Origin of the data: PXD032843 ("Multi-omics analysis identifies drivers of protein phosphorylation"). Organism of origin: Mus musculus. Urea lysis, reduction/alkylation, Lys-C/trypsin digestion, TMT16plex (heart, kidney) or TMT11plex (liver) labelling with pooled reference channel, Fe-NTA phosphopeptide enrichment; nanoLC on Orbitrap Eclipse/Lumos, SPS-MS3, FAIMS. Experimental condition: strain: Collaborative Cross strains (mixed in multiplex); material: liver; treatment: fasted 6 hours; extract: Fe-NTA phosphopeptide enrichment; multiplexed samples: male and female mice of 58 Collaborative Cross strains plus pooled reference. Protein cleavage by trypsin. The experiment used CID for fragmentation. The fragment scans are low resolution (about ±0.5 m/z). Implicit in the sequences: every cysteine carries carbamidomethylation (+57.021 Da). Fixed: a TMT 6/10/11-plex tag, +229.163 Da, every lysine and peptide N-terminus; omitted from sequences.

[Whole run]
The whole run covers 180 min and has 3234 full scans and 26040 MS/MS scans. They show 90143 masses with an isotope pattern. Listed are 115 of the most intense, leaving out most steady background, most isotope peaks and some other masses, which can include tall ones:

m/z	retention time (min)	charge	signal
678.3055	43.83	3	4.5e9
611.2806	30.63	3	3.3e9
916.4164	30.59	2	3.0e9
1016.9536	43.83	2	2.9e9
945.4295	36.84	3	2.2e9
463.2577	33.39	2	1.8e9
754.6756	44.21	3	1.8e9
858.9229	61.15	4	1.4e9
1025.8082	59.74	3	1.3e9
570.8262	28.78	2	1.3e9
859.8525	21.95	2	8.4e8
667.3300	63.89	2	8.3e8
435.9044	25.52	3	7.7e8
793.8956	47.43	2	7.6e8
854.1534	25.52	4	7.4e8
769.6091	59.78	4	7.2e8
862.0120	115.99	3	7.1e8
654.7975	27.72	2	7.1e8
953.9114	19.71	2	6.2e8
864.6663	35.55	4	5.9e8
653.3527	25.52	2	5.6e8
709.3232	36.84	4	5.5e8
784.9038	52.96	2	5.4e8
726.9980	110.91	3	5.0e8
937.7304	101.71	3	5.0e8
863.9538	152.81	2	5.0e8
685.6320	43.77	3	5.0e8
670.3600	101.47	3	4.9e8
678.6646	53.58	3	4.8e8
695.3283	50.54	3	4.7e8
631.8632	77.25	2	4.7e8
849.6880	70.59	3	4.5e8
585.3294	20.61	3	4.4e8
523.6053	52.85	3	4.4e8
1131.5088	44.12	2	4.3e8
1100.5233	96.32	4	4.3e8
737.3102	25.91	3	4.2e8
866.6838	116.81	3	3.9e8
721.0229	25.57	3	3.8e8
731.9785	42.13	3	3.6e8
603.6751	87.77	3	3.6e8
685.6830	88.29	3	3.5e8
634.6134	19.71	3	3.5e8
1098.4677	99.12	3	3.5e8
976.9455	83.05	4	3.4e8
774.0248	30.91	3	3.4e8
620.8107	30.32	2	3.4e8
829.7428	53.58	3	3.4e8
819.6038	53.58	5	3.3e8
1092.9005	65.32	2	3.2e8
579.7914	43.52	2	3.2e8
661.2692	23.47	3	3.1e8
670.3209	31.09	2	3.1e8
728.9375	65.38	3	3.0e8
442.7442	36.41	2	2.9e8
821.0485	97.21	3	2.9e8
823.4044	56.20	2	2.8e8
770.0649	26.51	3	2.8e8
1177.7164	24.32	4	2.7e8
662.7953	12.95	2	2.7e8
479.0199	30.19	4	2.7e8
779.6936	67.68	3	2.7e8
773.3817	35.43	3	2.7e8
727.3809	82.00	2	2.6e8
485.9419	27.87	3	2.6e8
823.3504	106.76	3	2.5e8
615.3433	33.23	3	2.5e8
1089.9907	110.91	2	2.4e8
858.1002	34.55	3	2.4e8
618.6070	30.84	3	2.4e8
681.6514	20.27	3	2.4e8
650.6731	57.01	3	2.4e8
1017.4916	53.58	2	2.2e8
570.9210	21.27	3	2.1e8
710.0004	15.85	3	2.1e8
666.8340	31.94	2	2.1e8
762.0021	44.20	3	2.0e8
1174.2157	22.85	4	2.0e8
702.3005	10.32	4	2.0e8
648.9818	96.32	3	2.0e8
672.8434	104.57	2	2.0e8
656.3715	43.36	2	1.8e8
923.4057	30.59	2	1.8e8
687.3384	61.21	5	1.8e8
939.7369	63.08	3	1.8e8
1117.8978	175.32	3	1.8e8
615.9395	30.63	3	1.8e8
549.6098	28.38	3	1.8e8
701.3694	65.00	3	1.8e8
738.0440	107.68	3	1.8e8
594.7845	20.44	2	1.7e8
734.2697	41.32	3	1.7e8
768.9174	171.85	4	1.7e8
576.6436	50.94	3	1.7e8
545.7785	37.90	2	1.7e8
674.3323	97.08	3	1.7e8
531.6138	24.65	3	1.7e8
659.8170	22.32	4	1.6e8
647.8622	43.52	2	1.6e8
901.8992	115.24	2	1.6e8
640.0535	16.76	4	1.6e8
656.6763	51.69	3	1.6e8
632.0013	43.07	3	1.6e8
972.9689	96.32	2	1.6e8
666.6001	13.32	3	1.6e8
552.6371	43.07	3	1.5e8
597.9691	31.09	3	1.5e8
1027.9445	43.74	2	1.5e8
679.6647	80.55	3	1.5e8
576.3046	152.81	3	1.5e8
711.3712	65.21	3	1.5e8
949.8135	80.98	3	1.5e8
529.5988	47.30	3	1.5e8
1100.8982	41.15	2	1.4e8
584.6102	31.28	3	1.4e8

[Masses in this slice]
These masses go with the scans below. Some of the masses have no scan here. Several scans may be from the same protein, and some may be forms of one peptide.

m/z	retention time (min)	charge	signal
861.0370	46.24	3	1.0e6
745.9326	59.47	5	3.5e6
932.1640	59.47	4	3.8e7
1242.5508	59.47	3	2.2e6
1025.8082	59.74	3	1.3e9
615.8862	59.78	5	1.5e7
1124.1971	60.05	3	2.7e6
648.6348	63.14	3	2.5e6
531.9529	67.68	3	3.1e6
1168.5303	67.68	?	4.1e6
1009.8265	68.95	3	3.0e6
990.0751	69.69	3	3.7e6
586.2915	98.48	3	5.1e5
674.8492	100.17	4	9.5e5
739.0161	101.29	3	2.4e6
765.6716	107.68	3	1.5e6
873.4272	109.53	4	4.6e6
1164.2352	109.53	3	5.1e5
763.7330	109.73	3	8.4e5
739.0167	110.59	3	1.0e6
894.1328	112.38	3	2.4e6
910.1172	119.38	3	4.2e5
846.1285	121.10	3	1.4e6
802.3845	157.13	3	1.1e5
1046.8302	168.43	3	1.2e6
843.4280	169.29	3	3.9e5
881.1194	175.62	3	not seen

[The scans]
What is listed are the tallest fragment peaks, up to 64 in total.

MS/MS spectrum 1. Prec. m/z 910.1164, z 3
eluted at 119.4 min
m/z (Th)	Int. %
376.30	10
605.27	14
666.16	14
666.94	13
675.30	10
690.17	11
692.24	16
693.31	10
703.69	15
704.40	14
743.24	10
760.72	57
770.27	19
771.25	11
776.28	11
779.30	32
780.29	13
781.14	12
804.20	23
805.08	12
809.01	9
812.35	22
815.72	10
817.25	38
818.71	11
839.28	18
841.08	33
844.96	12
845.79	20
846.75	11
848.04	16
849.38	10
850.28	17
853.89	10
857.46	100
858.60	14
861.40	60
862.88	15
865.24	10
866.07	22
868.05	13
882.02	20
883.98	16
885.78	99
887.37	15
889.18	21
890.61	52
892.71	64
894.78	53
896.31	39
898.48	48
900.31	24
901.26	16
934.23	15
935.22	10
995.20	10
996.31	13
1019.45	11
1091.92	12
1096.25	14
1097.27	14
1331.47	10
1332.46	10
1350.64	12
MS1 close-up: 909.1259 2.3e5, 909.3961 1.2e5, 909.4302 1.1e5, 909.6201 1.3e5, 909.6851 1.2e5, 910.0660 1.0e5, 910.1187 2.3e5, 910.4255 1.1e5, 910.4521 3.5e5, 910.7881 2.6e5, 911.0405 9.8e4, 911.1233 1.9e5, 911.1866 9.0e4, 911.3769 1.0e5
Top hit: SNPLES(ph)PDTVGLITSESSDNK - 75% or SNPLESPDT(ph)VGLITSESSDNK - 15% or S(ph)NPLESPDTVGLITSESSDNK - 5%
From: Histone-lysine N-methyltransferase 2C (Kmt2c, Q8BRH4)
Fragment assignments, taking the likeliest candidate: 376.30 y1 | 605.27 y3 | 692.24 y4 | 779.30 y5 | 1096.25 y8 | 690.17 y11^2 | 848.04 y14^2 | 896.31 y15^2 | 770.27 b5 | 703.69 b11^2 | 760.72 b12^2 | 817.25 b13^2 | 675.30 b10^2 or y4-NH3 | 771.25 b5+i | 780.29 y5+i

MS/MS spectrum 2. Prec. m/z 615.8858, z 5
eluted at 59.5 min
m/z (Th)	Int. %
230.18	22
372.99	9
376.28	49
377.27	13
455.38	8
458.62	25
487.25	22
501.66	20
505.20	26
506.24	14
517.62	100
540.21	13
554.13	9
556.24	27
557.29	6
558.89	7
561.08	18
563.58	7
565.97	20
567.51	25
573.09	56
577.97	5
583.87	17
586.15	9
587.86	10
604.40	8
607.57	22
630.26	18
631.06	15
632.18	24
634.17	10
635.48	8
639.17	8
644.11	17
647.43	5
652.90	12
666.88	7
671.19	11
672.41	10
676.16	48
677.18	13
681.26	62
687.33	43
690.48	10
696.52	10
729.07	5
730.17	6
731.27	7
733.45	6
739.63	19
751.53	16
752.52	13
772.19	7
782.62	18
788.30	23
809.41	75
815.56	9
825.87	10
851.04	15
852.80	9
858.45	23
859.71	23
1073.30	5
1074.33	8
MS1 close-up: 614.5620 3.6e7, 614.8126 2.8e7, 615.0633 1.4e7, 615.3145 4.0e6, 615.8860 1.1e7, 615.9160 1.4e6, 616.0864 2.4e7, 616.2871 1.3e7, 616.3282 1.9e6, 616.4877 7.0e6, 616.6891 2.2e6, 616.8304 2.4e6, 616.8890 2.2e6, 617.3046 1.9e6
Top hit: ESDDKPEIEDVGS(ph)DEEEEEK - 99%
From: Heat shock protein HSP 90-alpha (Hsp90aa1, P07901)
Fragment assignments: 376.28 y1 | 505.20 y2 | 634.17 y3 | 730.17 y10^2 | 561.08 b3 | 676.16 b4 | 517.62 b5^2 | 565.97 b6^2 | 630.26 b7^2 | 687.33 b8^2 | 751.53 b9^2 | 858.45 b11^2 | 487.25 y2-H2O | 681.26 y10-H3PO4^2 or y9^2 | 377.27 y1+i | 677.18 b4+i

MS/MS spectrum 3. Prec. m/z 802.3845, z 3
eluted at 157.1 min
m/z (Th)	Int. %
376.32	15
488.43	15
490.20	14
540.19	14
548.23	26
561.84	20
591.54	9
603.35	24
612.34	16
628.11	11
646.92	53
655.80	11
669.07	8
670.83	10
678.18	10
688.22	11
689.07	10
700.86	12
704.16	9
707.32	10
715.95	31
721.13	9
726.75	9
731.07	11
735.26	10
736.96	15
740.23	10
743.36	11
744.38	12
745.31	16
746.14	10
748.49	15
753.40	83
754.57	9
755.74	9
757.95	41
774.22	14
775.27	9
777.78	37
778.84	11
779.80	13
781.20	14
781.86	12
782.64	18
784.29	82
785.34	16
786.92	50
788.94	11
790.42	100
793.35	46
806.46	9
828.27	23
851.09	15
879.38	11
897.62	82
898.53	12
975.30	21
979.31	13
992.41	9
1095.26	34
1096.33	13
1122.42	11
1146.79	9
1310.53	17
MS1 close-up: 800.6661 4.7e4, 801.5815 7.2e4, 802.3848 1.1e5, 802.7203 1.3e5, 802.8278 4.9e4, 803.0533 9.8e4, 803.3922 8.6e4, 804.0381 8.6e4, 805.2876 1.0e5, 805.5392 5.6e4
Top hit: TEPGTLFFTSPFGSS(ph)PNGPR - 90%
From: Histone-lysine N-methyltransferase 2C (Kmt2c, Q8BRH4)
Fragment assignments: 540.19 y5 | 851.09 y8 | 1095.26 y10 | 548.23 y10^2 | 591.54 y11^2 | 715.95 y13^2 | 828.27 b6 | 975.30 b7 | 1122.42 b8 | 1310.53 b10 | 655.80 b10^2 | 704.16 b11^2 | 777.78 b12^2 | 806.46 b13^2 | 753.40 y8-H3PO4 | 740.23 y14-H3PO4^2 | 646.92 b10-H2O^2 | 707.32 y6 or y13-NH3^2 | 754.57 y8-H3PO4+i | 1096.33 y10+i

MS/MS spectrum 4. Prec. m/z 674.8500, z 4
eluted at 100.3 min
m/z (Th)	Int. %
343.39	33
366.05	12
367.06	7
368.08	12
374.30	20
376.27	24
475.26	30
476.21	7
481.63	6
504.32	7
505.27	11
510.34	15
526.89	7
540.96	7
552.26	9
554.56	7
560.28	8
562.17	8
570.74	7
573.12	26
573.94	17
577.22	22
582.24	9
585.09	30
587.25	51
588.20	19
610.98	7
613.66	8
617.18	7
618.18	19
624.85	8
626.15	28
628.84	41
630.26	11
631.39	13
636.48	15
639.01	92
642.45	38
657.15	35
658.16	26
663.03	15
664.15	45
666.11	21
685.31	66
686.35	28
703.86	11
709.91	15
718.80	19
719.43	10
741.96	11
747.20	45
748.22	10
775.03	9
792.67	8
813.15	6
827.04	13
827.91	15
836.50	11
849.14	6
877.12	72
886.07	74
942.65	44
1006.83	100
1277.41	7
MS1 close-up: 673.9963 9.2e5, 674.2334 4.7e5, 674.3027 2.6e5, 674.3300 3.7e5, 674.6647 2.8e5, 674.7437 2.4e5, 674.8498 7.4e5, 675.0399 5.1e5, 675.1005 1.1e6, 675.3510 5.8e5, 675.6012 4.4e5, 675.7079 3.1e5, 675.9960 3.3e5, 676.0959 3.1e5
Top hit: STSSAM(ox)GGSHQDLS(ph)VIQPIVK - 45% or STSSAM(ox)GGS(ph)HQDLSVIQPIVK - 35% or STSS(ph)AM(ox)GGSHQDLSVIQPIVK - 10%
From: Rab-3A-interacting protein (Rab3ip, Q68EF0)
Fragment assignments, taking the likeliest candidate: 376.27 y1 | 475.26 y2 | 685.31 y4 | 343.39 y4^2 | 775.03 y11^2 | 505.27 b3 | 639.01 b11^2 | 836.50 b14^2 | 886.07 b15^2 | 942.65 b16^2 | 1006.83 b17^2 | 476.21 y2+i | 686.35 y4+i

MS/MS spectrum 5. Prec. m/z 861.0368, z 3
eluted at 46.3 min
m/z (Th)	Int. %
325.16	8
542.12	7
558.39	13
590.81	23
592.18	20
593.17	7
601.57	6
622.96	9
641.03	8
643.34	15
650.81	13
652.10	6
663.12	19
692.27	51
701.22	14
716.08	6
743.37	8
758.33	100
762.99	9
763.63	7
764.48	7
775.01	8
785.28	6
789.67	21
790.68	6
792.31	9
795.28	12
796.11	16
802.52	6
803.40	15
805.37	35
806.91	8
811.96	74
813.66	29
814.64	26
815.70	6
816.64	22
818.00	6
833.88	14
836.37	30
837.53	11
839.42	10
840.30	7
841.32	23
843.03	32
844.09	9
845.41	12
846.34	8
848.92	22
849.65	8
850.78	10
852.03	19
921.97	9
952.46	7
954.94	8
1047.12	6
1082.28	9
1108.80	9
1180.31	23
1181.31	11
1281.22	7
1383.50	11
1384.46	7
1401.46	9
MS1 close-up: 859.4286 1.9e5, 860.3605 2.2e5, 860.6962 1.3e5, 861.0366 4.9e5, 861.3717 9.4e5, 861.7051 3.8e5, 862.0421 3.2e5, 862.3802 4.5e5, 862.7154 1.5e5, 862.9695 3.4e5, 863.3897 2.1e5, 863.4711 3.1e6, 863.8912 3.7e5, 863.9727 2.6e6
Top hit: NHLS(ph)PQEGGATPQVPS(ph)PCCR - 90%
From: Sentrin-specific protease 3 (Senp3, Q9EP97)
Fragment assignments: 592.18 y4 | 1180.31 y9 | 590.81 y9^2 | 558.39 b7^2 | 650.81 b10^2 | 1401.46 b11 | 758.33 y6-H3PO4 | 743.37 b4-H2O | 841.32 b5-NH3 | 692.27 b11-H2O^2 | 701.22 b11^2 or b12-H3PO4^2 | 805.37 b13-H2O^2 or b13-NH3^2 | 813.66 y15-H3PO4^2 or b13^2 | 593.17 y4+i | 1181.31 y9+i

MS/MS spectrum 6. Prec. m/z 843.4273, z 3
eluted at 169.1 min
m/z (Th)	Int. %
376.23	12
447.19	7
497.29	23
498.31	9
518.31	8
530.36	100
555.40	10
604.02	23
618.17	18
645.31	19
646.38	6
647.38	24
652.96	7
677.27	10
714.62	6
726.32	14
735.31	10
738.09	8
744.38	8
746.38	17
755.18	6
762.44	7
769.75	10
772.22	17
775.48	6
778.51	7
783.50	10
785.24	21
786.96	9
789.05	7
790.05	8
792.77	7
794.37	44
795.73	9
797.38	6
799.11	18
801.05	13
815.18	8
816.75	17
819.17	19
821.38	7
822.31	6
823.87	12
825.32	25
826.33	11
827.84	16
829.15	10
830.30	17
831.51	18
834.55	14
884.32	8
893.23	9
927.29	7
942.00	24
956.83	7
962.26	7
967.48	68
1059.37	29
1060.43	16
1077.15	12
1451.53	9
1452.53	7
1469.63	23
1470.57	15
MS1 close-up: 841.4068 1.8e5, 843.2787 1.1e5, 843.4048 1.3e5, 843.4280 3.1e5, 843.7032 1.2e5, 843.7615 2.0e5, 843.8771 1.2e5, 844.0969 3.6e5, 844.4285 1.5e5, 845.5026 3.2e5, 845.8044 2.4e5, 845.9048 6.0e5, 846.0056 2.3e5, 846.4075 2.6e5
Top hit: VS(ph)PPAS(ph)PPISFPPAFEAAK - 98%
From: Histone-lysine N-methyltransferase 2C (Kmt2c, Q8BRH4)
Fragment assignments: 376.23 y1 | 447.19 y2 | 518.31 y3 | 794.37 y5 | 1059.37 y8 | 530.36 y8^2 | 604.02 y9^2 | 801.05 y13^2 | 884.32 y14^2 | 618.17 b9^2 | 1469.63 b11 | 1077.15 b18^2 | 830.30 b6-H3PO4 | 927.29 b7-H3PO4 | 652.96 b10-H2O^2 | 1451.53 b11-H2O | 726.32 b11-H2O^2 | 783.50 b13-H3PO4^2 | 819.17 b14-H3PO4^2 | 956.83 b16-H3PO4^2 | 647.38 y4 or y10^2 | 735.31 b11^2 or b12-H3PO4^2 | 1060.43 y8+i | 1452.53 b11-H2O+i | 1470.57 b11+i

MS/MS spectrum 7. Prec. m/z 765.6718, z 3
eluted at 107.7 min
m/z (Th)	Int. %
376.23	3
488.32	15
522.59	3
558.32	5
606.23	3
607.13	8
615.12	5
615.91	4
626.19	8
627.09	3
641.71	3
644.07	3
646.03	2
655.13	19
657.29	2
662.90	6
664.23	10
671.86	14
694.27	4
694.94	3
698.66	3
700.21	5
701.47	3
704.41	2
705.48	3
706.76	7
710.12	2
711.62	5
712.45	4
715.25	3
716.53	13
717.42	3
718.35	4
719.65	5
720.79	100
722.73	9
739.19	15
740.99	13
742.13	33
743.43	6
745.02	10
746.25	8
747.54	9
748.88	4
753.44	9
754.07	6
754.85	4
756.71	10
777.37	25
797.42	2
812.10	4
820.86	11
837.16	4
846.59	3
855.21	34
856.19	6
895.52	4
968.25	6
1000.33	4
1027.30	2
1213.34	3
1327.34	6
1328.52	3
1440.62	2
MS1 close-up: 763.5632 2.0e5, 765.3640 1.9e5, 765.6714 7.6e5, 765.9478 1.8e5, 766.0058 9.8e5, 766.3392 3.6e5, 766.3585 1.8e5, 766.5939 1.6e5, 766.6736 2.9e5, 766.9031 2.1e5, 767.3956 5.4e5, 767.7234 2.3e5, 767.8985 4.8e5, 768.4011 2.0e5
Top hit: LLSS(ph)SDDDANILSS(ph)PTDR - 30% or LLS(ph)SSDDDANILSS(ph)PTDR - 30% or LLSSS(ph)DDDANILSS(ph)PTDR - 30%
From: Mediator of RNA polymerase II transcription subunit 24 (Med24, Q99K74)
Fragment assignments, taking the likeliest candidate: 488.32 y4 | 655.13 y5 | 742.13 y6 | 855.21 y7 | 797.42 b5 | 1027.30 b7 | 1213.34 b9 | 607.13 b9^2 | 1327.34 b10 | 664.23 b10^2 | 1440.62 b11 | 720.79 b11^2 | 777.37 b12^2 | 820.86 b13^2 | 558.32 b9-H3PO4^2 | 615.12 b10-H3PO4^2 | 671.86 b11-H3PO4^2 | 740.99 y13-H2O^2 or y13-NH3^2 | 856.19 y7+i | 1328.52 b10+i

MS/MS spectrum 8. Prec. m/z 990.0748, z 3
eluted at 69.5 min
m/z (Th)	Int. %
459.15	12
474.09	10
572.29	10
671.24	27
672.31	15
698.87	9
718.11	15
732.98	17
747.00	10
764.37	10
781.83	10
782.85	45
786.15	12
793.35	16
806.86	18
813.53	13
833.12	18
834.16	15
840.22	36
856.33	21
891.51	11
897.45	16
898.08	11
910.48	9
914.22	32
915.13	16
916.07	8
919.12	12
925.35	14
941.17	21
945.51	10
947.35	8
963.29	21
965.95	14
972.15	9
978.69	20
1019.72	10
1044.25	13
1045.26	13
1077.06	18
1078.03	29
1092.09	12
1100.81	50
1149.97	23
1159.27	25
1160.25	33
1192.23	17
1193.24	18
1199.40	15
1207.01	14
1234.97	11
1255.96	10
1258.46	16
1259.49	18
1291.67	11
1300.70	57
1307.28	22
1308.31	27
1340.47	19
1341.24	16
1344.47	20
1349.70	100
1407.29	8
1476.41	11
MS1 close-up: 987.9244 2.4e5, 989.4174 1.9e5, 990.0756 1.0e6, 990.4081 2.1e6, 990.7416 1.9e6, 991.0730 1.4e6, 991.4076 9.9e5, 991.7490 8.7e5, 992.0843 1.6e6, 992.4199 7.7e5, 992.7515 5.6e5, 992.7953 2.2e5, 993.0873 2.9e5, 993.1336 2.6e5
Top hit: EDEDDEDDDVS(ph)HVDEEDVLGVQR - 99%
From: Peroxisomal membrane protein PEX14 (Pex14, Q9R0A0)
Fragment assignments: 459.15 y4 | 572.29 y5 | 671.24 y6 | 786.15 y7 | 1044.25 y9 | 1159.27 y10 | 1258.46 y11 | 781.83 y13^2 | 474.09 b2 | 718.11 b4 | 833.12 b5 | 1192.23 b8 | 1307.28 b9 | 840.22 y15-H3PO4^2 | 806.86 b12-H3PO4^2 | 856.33 b13-H3PO4^2 | 914.22 b14-H3PO4^2 | 1100.81 b17-H3PO4^2 | 1149.97 b18-H3PO4^2 | 1234.97 b20-H3PO4^2 | 672.31 y6+i

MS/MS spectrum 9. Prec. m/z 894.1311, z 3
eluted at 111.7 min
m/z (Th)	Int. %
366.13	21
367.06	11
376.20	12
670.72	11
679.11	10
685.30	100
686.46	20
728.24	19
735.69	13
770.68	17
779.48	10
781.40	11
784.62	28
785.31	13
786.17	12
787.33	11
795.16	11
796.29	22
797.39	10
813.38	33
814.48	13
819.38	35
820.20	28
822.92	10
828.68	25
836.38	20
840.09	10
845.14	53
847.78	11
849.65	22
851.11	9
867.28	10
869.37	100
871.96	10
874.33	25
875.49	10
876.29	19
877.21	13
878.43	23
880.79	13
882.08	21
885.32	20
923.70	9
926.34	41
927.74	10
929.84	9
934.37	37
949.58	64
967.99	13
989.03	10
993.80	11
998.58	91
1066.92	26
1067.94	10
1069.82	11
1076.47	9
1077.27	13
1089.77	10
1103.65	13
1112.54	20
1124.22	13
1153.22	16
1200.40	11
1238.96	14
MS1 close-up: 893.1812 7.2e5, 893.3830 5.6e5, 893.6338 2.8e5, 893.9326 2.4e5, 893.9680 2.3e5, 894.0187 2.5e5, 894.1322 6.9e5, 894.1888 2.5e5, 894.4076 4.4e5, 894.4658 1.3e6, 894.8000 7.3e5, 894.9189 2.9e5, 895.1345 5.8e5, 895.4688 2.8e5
Top hit: STSS(ph)AMGGSHQDLSVIQPIVK - 35% or STS(ph)SAMGGSHQDLSVIQPIVK - 30% or S(ph)TSSAMGGSHQDLSVIQPIVK - 15% or ST(ph)SSAMGGSHQDLSVIQPIVK - 15%
From: Rab-3A-interacting protein (Rab3ip, Q68EF0)
Fragment assignments, taking the likeliest candidate: 376.20 y1 | 685.30 y4 | 813.38 y5 | 926.34 y6 | 1112.54 y8 | 874.33 b6 | 728.24 b12^2 | 784.62 b13^2 | 934.37 b16^2 | 998.58 b17^2 | 1103.65 b19^2 | 1153.22 b20^2 | 679.11 b12-H3PO4^2 | 735.69 b13-H3PO4^2 | 779.48 b14-H3PO4^2 | 819.38 b14-H2O^2 | 885.32 b16-H3PO4^2 | 949.58 b17-H3PO4^2 | 670.72 y10^2 or b11^2 | 828.68 b14^2 or b15-H3PO4^2 | 686.46 y4+i | 814.48 y5+i

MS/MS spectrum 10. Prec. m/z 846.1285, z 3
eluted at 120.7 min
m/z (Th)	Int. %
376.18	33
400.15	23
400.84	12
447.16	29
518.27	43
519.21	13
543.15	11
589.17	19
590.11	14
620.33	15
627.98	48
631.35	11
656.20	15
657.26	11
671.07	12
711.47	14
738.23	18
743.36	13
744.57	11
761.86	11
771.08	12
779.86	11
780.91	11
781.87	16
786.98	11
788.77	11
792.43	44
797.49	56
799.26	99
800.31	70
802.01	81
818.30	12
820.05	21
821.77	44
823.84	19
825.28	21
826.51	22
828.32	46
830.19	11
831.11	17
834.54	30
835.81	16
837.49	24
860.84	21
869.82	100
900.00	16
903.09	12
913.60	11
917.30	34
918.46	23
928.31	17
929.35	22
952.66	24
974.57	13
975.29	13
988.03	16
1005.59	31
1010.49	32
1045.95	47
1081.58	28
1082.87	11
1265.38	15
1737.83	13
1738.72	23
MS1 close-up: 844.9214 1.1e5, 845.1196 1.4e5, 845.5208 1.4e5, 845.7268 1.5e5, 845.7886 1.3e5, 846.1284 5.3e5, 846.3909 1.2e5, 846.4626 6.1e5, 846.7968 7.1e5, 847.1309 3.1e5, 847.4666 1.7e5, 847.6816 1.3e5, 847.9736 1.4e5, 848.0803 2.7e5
Top hit: TLVLSSSPTS(ph)PTQEPLAAAK - 80% or TLVLSSS(ph)PTSPTQEPLAAAK - 10% or TLVLSSSPT(ph)SPTQEPLAAAK - 5%
From: Rab-3A-interacting protein (Rab3ip, Q68EF0)
Fragment assignments, taking the likeliest candidate: 376.18 y1 | 447.16 y2 | 518.27 y3 | 589.17 y4 | 799.26 y6 | 400.15 y6^2 | 928.31 y7 | 627.98 y10^2 | 711.47 y11^2 | 761.86 y12^2 | 543.15 b3 | 656.20 b4 | 743.36 b5 | 1737.83 b14 | 869.82 b14^2 | 974.57 b16^2 | 1010.49 b17^2 | 1045.95 b18^2 | 519.21 y3+i

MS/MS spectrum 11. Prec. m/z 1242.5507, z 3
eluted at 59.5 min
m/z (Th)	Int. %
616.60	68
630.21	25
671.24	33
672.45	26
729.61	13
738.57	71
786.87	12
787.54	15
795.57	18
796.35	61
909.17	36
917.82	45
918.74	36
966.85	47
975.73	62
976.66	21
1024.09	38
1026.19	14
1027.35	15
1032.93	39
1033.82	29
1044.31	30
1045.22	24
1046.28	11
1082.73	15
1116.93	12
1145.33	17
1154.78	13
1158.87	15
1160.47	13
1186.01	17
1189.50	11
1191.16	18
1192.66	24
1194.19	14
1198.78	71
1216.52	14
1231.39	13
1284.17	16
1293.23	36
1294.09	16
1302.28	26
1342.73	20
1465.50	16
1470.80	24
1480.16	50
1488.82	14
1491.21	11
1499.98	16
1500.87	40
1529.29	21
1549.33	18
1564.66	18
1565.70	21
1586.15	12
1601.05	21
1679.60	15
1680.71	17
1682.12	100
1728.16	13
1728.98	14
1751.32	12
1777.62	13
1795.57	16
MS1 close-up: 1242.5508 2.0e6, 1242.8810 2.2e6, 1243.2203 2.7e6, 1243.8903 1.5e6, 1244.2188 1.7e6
Compared with scan 8, the neutral mass is about 757.43 Da heavier. Recurring here: that scan's y6 and y9. Shifted by that mass: scan 8's b2 to 1231.39 (b6 here).
Top hit: REDKEDEDDEDDDVS(ph)HVDEEDVLGVQR - 99%
From: Peroxisomal membrane protein PEX14 (Pex14, Q9R0A0)
Fragment assignments: 671.24 y6 | 1044.31 y9 | 630.21 b3 | 1231.39 b6 | 616.60 b6^2 | 738.57 b8^2 | 796.35 b9^2 | 917.82 b11^2 | 975.73 b12^2 | 1082.73 b14^2 | 1284.17 b17^2 | 1470.80 b20^2 | 1198.78 y21-H3PO4^2 | 1024.09 b13-H2O^2 | 1032.93 b13^2 or y24^3 | 1116.93 b15-H3PO4^2 or y19-H2O^2 | 1045.22 y9+i

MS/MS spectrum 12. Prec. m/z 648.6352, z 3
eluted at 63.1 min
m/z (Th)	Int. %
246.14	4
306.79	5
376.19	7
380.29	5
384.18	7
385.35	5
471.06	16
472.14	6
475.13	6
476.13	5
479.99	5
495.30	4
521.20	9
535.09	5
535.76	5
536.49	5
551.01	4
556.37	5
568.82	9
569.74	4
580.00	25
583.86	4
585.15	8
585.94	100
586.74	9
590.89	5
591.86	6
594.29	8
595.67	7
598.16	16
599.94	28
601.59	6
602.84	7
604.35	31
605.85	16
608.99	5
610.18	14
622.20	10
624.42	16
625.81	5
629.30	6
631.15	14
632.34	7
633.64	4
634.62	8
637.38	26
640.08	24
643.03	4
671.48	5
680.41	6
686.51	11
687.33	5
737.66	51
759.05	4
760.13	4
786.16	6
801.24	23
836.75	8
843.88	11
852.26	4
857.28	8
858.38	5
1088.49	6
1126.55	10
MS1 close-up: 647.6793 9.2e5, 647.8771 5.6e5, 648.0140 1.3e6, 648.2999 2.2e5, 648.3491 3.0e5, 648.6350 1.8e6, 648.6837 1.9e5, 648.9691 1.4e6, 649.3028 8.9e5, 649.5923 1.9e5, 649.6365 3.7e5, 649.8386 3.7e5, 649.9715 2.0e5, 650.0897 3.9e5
Top hit: ILEGSGATEFHCS(ph)AR - 95%
From: Copper homeostasis protein cutC homolog (Cutc, Q9D8X1)
Fragment assignments: 246.14 y2 | 580.00 y9^2 | 801.24 y14^2 | 585.15 b3 | 786.16 b6 | 686.51 b11^2 | 475.13 y4-H3PO4 | 759.05 y6-H3PO4 | 495.30 y8-H3PO4^2 | 602.84 y11-H3PO4^2 | 631.15 y12-H3PO4^2 | 857.28 b7 or y6

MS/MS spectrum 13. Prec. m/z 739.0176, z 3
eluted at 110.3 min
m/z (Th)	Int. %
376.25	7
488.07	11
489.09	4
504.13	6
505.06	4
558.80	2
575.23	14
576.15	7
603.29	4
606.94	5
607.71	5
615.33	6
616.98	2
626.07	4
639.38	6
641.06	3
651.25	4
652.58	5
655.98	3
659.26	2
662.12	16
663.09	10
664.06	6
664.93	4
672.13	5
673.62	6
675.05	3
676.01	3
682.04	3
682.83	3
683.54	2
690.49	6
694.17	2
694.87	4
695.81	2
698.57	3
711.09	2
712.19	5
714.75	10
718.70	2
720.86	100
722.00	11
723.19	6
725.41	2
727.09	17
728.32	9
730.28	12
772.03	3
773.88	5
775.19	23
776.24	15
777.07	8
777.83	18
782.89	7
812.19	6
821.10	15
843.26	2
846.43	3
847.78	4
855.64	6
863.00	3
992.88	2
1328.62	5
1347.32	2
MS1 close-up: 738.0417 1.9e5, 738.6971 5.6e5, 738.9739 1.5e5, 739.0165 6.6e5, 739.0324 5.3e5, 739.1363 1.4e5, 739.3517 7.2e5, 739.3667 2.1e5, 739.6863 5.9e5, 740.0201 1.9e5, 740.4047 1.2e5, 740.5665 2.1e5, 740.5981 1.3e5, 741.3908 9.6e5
Top hit: LLSSS(ph)DDDANILSSPTDR - 35% or LLSS(ph)SDDDANILSSPTDR - 30% or LLS(ph)SSDDDANILSSPTDR - 25%
From: Mediator of RNA polymerase II transcription subunit 24 (Med24, Q99K74)
Fragment assignments, taking the likeliest candidate: 488.07 y4 | 575.23 y5 | 662.12 y6 | 775.19 y7 | 720.86 b11^2 | 777.83 b12^2 | 821.10 b13^2 | 615.33 b10-H3PO4^2 | 489.09 y4+i | 576.15 y5+i

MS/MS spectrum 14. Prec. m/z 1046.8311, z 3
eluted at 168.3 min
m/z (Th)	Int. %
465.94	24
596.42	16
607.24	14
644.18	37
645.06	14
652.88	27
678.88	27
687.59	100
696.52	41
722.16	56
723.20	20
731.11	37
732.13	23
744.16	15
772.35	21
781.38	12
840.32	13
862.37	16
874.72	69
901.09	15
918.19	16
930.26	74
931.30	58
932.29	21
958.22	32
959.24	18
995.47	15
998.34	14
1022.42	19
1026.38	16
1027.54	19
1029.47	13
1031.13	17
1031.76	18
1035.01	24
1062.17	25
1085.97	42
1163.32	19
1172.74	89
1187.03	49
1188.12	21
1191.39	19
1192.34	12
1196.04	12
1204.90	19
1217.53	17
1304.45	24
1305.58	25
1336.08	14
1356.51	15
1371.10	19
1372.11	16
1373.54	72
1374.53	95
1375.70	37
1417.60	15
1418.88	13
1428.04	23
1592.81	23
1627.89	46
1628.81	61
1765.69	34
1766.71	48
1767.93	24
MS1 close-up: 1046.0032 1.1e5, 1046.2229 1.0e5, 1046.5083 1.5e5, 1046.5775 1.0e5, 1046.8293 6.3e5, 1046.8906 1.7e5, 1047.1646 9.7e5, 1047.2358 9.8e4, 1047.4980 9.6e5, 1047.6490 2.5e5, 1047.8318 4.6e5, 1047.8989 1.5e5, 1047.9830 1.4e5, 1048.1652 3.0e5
Top hit: S(ph)PLDPDSGLLSCTLPNGFGGLSGPEGER - 85%
From: Sentrin-specific protease 3 (Senp3, Q9EP97)
Fragment assignments: 644.18 y6 | 731.11 y7 | 958.22 y10 | 1373.54 y14 | 687.59 y14^2 | 744.16 y15^2 | 918.19 y18^2 | 1031.13 y20^2 | 607.24 b3 | 722.16 b4 | 1191.39 b9 | 1304.45 b10 | 652.88 b10^2 | 1765.69 b14 | 1204.90 b21^2 | 1356.51 y14-NH3 | 645.06 y6+i | 723.20 b4+i | 959.24 y10+i | 1192.34 b9+i | 1305.58 b10+i

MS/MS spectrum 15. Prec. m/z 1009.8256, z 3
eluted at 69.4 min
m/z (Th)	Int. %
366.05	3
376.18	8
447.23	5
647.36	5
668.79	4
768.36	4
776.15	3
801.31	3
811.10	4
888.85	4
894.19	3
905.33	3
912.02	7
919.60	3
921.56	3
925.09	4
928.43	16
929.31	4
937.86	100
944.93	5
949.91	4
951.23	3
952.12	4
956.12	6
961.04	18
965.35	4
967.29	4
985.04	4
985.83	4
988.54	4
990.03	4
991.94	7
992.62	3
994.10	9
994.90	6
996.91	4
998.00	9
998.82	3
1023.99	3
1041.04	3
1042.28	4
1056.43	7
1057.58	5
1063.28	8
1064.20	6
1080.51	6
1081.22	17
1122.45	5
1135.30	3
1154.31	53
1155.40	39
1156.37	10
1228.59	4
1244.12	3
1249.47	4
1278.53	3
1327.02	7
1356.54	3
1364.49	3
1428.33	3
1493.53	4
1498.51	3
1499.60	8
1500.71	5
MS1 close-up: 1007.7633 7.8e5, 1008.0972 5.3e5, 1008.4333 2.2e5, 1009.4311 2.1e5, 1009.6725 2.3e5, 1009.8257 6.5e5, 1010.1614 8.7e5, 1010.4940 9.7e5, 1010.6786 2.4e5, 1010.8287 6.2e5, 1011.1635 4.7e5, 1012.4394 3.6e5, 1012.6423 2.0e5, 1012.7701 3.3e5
Top hit: QAQS(ph)STEIPLQAESGQGTEEEAAK - 40% or QAQSS(ph)TEIPLQAESGQGTEEEAAK - 35% or QAQSST(ph)EIPLQAESGQGTEEEAAK - 10% or QAQSSTEIPLQAES(ph)GQGTEEEAAK - 10%
From: A-kinase anchor protein 12 (Akap12, Q9WTQ5)
Fragment assignments, taking the likeliest candidate: 376.18 y1 | 447.23 y2 | 647.36 y4 | 776.15 y5 | 905.33 y6 | 1063.28 y8 | 768.36 y13^2 | 888.85 y15^2 | 937.86 y16^2 | 994.10 y17^2 | 811.10 b5 | 1154.31 b8 | 1364.49 b10 | 928.43 y16-H2O^2 | 1056.43 b8-H3PO4 | 1057.58 b8-H3PO4+i | 1064.20 y8+i | 1155.40 b8+i

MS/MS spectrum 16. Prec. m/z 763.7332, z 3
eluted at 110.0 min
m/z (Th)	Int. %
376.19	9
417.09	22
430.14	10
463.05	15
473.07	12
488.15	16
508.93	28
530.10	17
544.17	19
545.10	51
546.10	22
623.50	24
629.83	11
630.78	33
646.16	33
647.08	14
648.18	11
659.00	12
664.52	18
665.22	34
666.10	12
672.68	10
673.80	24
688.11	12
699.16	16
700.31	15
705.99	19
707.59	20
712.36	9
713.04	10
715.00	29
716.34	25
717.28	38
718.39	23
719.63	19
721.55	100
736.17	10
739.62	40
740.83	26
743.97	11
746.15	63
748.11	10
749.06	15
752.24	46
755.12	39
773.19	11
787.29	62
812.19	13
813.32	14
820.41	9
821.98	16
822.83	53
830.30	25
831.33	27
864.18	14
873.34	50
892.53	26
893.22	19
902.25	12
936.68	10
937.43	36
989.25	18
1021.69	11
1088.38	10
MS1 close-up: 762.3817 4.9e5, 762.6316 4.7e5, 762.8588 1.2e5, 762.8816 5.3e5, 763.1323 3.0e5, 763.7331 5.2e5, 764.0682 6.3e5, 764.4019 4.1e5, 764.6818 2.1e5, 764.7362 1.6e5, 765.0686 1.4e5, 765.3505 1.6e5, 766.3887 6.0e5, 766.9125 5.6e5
Top hit: VLT(ph)PPQAAGDSILATGANQR - 95% or VLTPPQAAGDS(ph)ILATGANQR - 5%
From: PHD finger protein 12 (Phf12, Q5SPL2)
Fragment assignments, taking the likeliest candidate: 417.09 y3 | 488.15 y4 | 545.10 y5 | 646.16 y6 | 717.28 y7 | 830.30 y8 | 672.68 y14^2 | 630.78 b10^2 | 673.80 b11^2 | 787.29 b13^2 | 822.83 b14^2 | 873.34 b15^2 | 937.43 b17^2 | 721.55 b12-H2O^2 | 892.53 b16-H2O^2 | 813.32 y8-NH3 or b14-H2O^2 | 546.10 y5+i | 647.08 y6+i | 718.39 y7+i

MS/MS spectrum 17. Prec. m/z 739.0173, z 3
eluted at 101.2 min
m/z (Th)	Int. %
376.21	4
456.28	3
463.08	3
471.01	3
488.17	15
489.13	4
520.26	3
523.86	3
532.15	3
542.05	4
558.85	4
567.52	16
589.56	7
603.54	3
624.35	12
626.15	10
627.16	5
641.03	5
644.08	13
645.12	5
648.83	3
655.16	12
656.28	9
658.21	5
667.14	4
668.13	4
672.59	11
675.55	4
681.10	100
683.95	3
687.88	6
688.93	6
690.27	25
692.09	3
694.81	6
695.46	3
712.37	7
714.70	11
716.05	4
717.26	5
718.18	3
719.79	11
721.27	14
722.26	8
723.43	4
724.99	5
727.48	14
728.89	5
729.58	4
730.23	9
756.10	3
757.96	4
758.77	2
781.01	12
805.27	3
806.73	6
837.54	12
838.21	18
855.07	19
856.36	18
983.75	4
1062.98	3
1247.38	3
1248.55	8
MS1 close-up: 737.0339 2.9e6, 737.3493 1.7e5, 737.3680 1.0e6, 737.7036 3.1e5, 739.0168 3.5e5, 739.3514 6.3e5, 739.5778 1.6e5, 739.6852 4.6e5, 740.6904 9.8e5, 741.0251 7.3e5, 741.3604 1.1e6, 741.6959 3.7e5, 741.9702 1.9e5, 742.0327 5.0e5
Top hit: LLSSSDDDANILSS(ph)PTDR - 95%
From: Mediator of RNA polymerase II transcription subunit 24 (Med24, Q99K74)
Fragment assignments: 488.17 y4 | 655.16 y5 | 855.07 y7 | 456.28 b2 | 717.26 b5 | 567.52 b9^2 | 624.35 b10^2 | 681.10 b11^2 | 781.01 b13^2 | 644.08 y6-H3PO4 | 838.21 y7-NH3 | 489.13 y4+i | 645.12 y6-H3PO4+i

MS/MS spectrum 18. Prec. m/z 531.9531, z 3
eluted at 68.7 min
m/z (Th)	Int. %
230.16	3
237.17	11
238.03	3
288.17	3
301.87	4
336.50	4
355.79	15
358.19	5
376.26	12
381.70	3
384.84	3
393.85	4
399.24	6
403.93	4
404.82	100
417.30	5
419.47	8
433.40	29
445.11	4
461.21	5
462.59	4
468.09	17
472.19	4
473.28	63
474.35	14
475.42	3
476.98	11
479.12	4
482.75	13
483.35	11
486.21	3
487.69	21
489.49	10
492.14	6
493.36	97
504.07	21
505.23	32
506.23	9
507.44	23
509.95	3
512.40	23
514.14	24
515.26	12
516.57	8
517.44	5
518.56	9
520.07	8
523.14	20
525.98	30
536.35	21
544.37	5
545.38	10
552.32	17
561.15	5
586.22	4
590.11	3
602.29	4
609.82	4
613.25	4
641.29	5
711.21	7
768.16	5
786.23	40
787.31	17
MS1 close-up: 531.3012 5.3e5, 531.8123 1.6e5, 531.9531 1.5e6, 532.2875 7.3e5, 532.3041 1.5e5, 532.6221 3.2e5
Top hit: QFPPSPS(ph)APK - 85% or QFPPS(ph)PSAPK - 15%
From: Peroxisomal membrane protein PEX14 (Pex14, Q9R0A0)
Fragment assignments, taking the likeliest candidate: 376.26 y1 | 473.28 y2 | 237.17 y2^2 | 544.37 y3 | 711.21 y4 | 404.82 y5^2 | 545.38 y8^2 | 505.23 b2 | 602.29 b3 | 786.23 b5 | 613.25 y4-H3PO4 | 355.79 y5-H3PO4^2 | 399.24 y6-H3PO4^2 | 433.40 b6-H2O^2 | 476.98 b7-H3PO4^2 | 512.40 b8-H3PO4^2 | 552.32 b8-H2O^2 | 474.35 y2+i | 506.23 b2+i | 787.31 b5+i

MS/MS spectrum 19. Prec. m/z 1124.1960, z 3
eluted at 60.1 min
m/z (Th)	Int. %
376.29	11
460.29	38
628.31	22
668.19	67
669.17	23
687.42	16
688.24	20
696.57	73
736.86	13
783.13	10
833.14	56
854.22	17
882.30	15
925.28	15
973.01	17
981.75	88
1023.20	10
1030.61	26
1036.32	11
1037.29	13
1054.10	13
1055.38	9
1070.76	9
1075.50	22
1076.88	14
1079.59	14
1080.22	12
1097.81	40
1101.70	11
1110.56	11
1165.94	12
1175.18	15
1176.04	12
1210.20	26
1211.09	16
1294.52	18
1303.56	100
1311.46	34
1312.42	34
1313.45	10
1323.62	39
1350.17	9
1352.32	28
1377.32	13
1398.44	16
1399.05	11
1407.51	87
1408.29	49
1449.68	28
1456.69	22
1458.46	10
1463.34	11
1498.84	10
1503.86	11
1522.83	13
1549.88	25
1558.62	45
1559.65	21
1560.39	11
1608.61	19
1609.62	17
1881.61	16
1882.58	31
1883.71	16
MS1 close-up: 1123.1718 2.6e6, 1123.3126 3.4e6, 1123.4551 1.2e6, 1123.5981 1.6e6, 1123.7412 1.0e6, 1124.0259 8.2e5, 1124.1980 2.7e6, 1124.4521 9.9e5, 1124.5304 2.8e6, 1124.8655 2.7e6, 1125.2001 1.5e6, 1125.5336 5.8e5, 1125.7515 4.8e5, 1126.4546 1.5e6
Top hit: TEPAPAEEQEPAEGTDQARLS(ph)ADYEK - 95% or TEPAPAEEQEPAEGT(ph)DQARLSADYEK - 5%
From: A-kinase anchor protein 12 (Akap12, Q9WTQ5)
Fragment assignments, taking the likeliest candidate: 376.29 y1 | 668.19 y3 | 783.13 y4 | 854.22 y5 | 981.75 y15^2 | 1030.61 y16^2 | 687.42 y16^3 | 1323.62 y21^2 | 1407.51 y23^2 | 460.29 b2 | 628.31 b4 | 925.28 b7 | 1311.46 b10 | 1608.61 b13 | 1881.61 b16 | 1352.32 b23^2 | 696.57 y10-H3PO4^2 | 973.01 y15-H2O^2 | 1210.20 b21-H3PO4^2 | 1303.56 b23-H3PO4^2 | 833.14 b14^2 or y13-H3PO4^2 | 882.30 y13^2 or y22-H3PO4^3 | 1036.32 y7-H3PO4 or b8-H2O | 1294.52 b22^2 or b10-NH3 | 669.17 y3+i | 1312.42 b10+i | 1609.62 b13+i

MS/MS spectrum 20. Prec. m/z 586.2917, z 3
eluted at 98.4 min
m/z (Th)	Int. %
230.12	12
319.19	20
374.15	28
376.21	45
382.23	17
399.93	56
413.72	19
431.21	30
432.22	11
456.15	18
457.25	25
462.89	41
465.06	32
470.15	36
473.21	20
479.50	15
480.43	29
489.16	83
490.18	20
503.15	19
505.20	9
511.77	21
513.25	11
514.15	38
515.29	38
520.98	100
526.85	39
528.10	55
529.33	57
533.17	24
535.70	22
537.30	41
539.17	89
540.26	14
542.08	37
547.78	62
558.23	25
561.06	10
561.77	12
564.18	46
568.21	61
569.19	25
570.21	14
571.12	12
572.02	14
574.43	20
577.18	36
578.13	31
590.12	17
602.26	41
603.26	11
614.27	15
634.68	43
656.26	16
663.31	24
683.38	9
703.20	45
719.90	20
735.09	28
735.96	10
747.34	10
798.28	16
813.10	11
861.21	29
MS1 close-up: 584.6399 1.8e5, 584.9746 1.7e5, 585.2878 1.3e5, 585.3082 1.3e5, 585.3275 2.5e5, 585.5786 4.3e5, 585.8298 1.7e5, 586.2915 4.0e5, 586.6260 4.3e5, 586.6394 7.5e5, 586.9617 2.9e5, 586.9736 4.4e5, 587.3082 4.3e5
Top hit: LGS(ph)PAGS(ph)PVLGISGR - 99%
From: Diacylglycerol kinase theta (Dgkq, Q6P5E8)
Fragment assignments: 319.19 y3 | 489.16 y5 | 602.26 y6 | 798.28 y8 | 399.93 y8^2 | 511.77 y10^2 | 735.09 b5 | 634.68 b10^2 | 663.31 b11^2 | 719.90 b12^2 | 382.23 b2-H2O | 431.21 b7-H3PO4^2 | 614.27 b11-H3PO4^2 | 539.17 a3 | 490.18 y5+i | 603.26 y6+i | 735.96 b5+i

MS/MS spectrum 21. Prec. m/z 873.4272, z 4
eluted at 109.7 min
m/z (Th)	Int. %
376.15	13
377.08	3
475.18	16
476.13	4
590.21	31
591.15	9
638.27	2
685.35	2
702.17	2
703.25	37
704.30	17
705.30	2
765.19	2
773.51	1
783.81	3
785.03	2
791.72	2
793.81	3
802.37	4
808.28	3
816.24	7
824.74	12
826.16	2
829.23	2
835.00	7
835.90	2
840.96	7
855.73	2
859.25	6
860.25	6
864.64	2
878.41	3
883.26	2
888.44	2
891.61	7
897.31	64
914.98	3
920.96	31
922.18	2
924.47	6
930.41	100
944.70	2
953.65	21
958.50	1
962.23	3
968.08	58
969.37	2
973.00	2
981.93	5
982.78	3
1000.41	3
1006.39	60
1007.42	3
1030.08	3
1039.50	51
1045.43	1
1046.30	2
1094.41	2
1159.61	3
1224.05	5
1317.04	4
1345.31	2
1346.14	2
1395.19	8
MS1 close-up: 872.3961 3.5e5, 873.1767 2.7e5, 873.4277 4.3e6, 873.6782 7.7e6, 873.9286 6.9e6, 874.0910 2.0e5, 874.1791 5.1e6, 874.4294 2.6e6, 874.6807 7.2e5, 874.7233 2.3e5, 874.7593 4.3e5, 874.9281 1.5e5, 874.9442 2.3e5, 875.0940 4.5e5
Top hit: DSHS(ph)PEGSTATYHLLGPQEEGEGVLDVK - 60% or DS(ph)HSPEGSTATYHLLGPQEEGEGVLDVK - 15% or DSHSPEGS(ph)TATYHLLGPQEEGEGVLDVK - 10% or DSHSPEGSTATY(ph)HLLGPQEEGEGVLDVK - 5%
From: Peroxisomal membrane protein PEX14 (Pex14, Q9R0A0)
Fragment assignments, taking the likeliest candidate: 376.15 y1 | 475.18 y2 | 590.21 y3 | 703.25 y4 | 802.37 y5 | 824.74 y21^3 | 962.23 b6 | 953.65 b15^2 | 1094.41 b18^2 | 930.41 b24^3 | 968.08 b25^3 | 1039.50 b27^3 | 638.27 b4-H3PO4 | 1006.39 b27-H3PO4^3 or b26^3 | 377.08 y1+i | 476.13 y2+i | 591.15 y3+i | 704.30 y4+i

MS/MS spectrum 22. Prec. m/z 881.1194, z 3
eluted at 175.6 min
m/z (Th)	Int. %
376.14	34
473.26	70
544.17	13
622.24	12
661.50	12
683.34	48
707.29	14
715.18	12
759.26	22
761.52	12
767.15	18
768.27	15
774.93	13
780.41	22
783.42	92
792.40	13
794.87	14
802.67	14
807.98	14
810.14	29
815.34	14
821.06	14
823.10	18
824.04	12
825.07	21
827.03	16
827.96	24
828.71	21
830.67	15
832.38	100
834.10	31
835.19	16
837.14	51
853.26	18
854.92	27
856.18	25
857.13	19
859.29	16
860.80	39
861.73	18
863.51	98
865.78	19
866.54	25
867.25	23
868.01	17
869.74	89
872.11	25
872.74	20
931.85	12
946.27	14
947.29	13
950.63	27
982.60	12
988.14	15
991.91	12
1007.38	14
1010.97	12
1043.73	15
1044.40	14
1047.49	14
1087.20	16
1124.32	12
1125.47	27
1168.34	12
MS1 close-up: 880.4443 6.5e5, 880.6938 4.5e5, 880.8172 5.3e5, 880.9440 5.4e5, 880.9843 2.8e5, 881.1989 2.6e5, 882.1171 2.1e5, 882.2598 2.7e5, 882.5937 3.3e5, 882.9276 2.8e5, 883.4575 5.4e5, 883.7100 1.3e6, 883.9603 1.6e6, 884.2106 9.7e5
Top hit: no confident match

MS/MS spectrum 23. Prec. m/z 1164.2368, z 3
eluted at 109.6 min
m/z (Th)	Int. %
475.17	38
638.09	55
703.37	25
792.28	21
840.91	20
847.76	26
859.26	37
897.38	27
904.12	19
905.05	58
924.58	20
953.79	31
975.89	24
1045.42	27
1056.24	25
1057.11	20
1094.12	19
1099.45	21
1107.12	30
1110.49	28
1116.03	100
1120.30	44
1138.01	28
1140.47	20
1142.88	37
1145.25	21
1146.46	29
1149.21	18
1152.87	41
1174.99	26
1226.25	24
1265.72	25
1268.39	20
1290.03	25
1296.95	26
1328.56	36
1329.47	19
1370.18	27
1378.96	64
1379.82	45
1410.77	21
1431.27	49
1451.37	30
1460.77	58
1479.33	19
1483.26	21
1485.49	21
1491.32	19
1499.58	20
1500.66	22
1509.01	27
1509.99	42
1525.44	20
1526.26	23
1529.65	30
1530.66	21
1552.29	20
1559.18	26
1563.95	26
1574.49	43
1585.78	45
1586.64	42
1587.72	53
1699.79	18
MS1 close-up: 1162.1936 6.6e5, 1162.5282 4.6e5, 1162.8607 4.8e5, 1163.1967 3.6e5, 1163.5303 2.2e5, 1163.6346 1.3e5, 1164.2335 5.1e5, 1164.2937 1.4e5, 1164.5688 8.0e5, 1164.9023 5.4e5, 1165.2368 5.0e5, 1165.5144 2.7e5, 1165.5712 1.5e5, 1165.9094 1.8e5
Top hit: DSHS(ph)PEGSTATYHLLGPQEEGEGVLDVK - 65% or DS(ph)HSPEGSTATYHLLGPQEEGEGVLDVK - 15% or DSHSPEGS(ph)TATYHLLGPQEEGEGVLDVK - 10%
From: Peroxisomal membrane protein PEX14 (Pex14, Q9R0A0)
Fragment assignments, taking the likeliest candidate: 475.17 y2 | 703.37 y4 | 859.26 y6 | 1045.42 y8 | 1585.78 y13 | 1056.24 y17^2 | 1107.12 y18^2 | 1142.88 y19^2 | 953.79 b15^2 | 1451.37 b25^2 | 638.09 b4-H3PO4 | 847.76 b14-H3PO4^2 | 1499.58 b26-H2O^2 | 1509.01 b27-H3PO4^2 or b26^2 | 1586.64 y13+i

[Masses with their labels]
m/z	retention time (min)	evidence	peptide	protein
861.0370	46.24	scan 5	NHLS(ph)PQEGGATPQVPS(ph)PCCR	Senp3
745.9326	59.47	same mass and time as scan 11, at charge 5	REDKEDEDDEDDDVS(ph)HVDEEDVLGVQR	Pex14
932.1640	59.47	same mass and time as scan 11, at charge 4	REDKEDEDDEDDDVS(ph)HVDEEDVLGVQR	Pex14
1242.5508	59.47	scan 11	REDKEDEDDEDDDVS(ph)HVDEEDVLGVQR	Pex14
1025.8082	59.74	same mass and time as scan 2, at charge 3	ESDDKPEIEDVGS(ph)DEEEEEK	Hsp90aa1
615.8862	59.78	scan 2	ESDDKPEIEDVGS(ph)DEEEEEK	Hsp90aa1
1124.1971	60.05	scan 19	TEPAPAEEQEPAEGTDQARLS(ph)ADYEK (site uncertain)	Akap12
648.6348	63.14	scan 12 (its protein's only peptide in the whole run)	ILEGSGATEFHCS(ph)AR	Cutc (rests on one peptide)
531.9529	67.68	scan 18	QFPPSPS(ph)APK (site uncertain)	Pex14
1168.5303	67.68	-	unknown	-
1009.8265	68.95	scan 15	QAQS(ph)STEIPLQAESGQGTEEEAAK (site uncertain)	Akap12
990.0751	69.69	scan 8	EDEDDEDDDVS(ph)HVDEEDVLGVQR	Pex14
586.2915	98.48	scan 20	LGS(ph)PAGS(ph)PVLGISGR	Dgkq
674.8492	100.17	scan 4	STSSAM(ox)GGSHQDLS(ph)VIQPIVK (site uncertain)	Rab3ip
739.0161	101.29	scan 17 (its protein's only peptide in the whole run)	LLSSSDDDANILSS(ph)PTDR	Med24 (rests on one peptide)
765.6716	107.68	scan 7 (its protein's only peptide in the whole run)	LLSS(ph)SDDDANILSS(ph)PTDR (site uncertain)	Med24 (rests on one peptide)
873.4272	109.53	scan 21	DSHS(ph)PEGSTATYHLLGPQEEGEGVLDVK (site uncertain)	Pex14
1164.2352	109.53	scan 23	DSHS(ph)PEGSTATYHLLGPQEEGEGVLDVK (site uncertain)	Pex14
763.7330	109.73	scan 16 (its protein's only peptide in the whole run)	VLT(ph)PPQAAGDSILATGANQR (site uncertain)	Phf12 (rests on one peptide)
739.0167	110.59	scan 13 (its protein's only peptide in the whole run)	LLSSS(ph)DDDANILSSPTDR (site uncertain)	Med24 (rests on one peptide)
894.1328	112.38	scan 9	STSS(ph)AMGGSHQDLSVIQPIVK (site uncertain)	Rab3ip
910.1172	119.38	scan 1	SNPLES(ph)PDTVGLITSESSDNK (site uncertain)	Kmt2c
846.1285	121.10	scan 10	TLVLSSSPTS(ph)PTQEPLAAAK (site uncertain)	Rab3ip
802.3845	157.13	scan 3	TEPGTLFFTSPFGSS(ph)PNGPR	Kmt2c
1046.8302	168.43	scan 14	S(ph)PLDPDSGLLSCTLPNGFGGLSGPEGER	Senp3
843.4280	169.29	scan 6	VS(ph)PPAS(ph)PPISFPPAFEAAK	Kmt2c
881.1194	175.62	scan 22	unknown	-

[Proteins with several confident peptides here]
- Scans 1, 3 and 6: 3 peptides of Histone-lysine N-methyltransferase 2C (Kmt2c, Q8BRH4). These scans cover residues 588-608, 4050-4069 and 4291-4309 of its 4903 residues.
- Scans 4, 9 and 10: 2 peptides of Rab-3A-interacting protein (Rab3ip, Q68EF0). These scans cover residues 209-228 and 240-260 of its 428 residues.
- Scans 5 and 14: 2 peptides of Sentrin-specific protease 3 (Senp3, Q9EP97). These scans cover residues 160-179 and 226-253 of its 568 residues.
- Scans 8, 11, 18, 21 and 23: 4 peptides of Peroxisomal membrane protein PEX14 (Pex14, Q9R0A0). These scans cover residues 228-237, 279-306 and 320-346 of its 376 residues.
- Scans 15 and 19: 2 peptides of A-kinase anchor protein 12 (Akap12, Q9WTQ5). These scans cover residues 231-254 and 330-355 of its 1684 residues.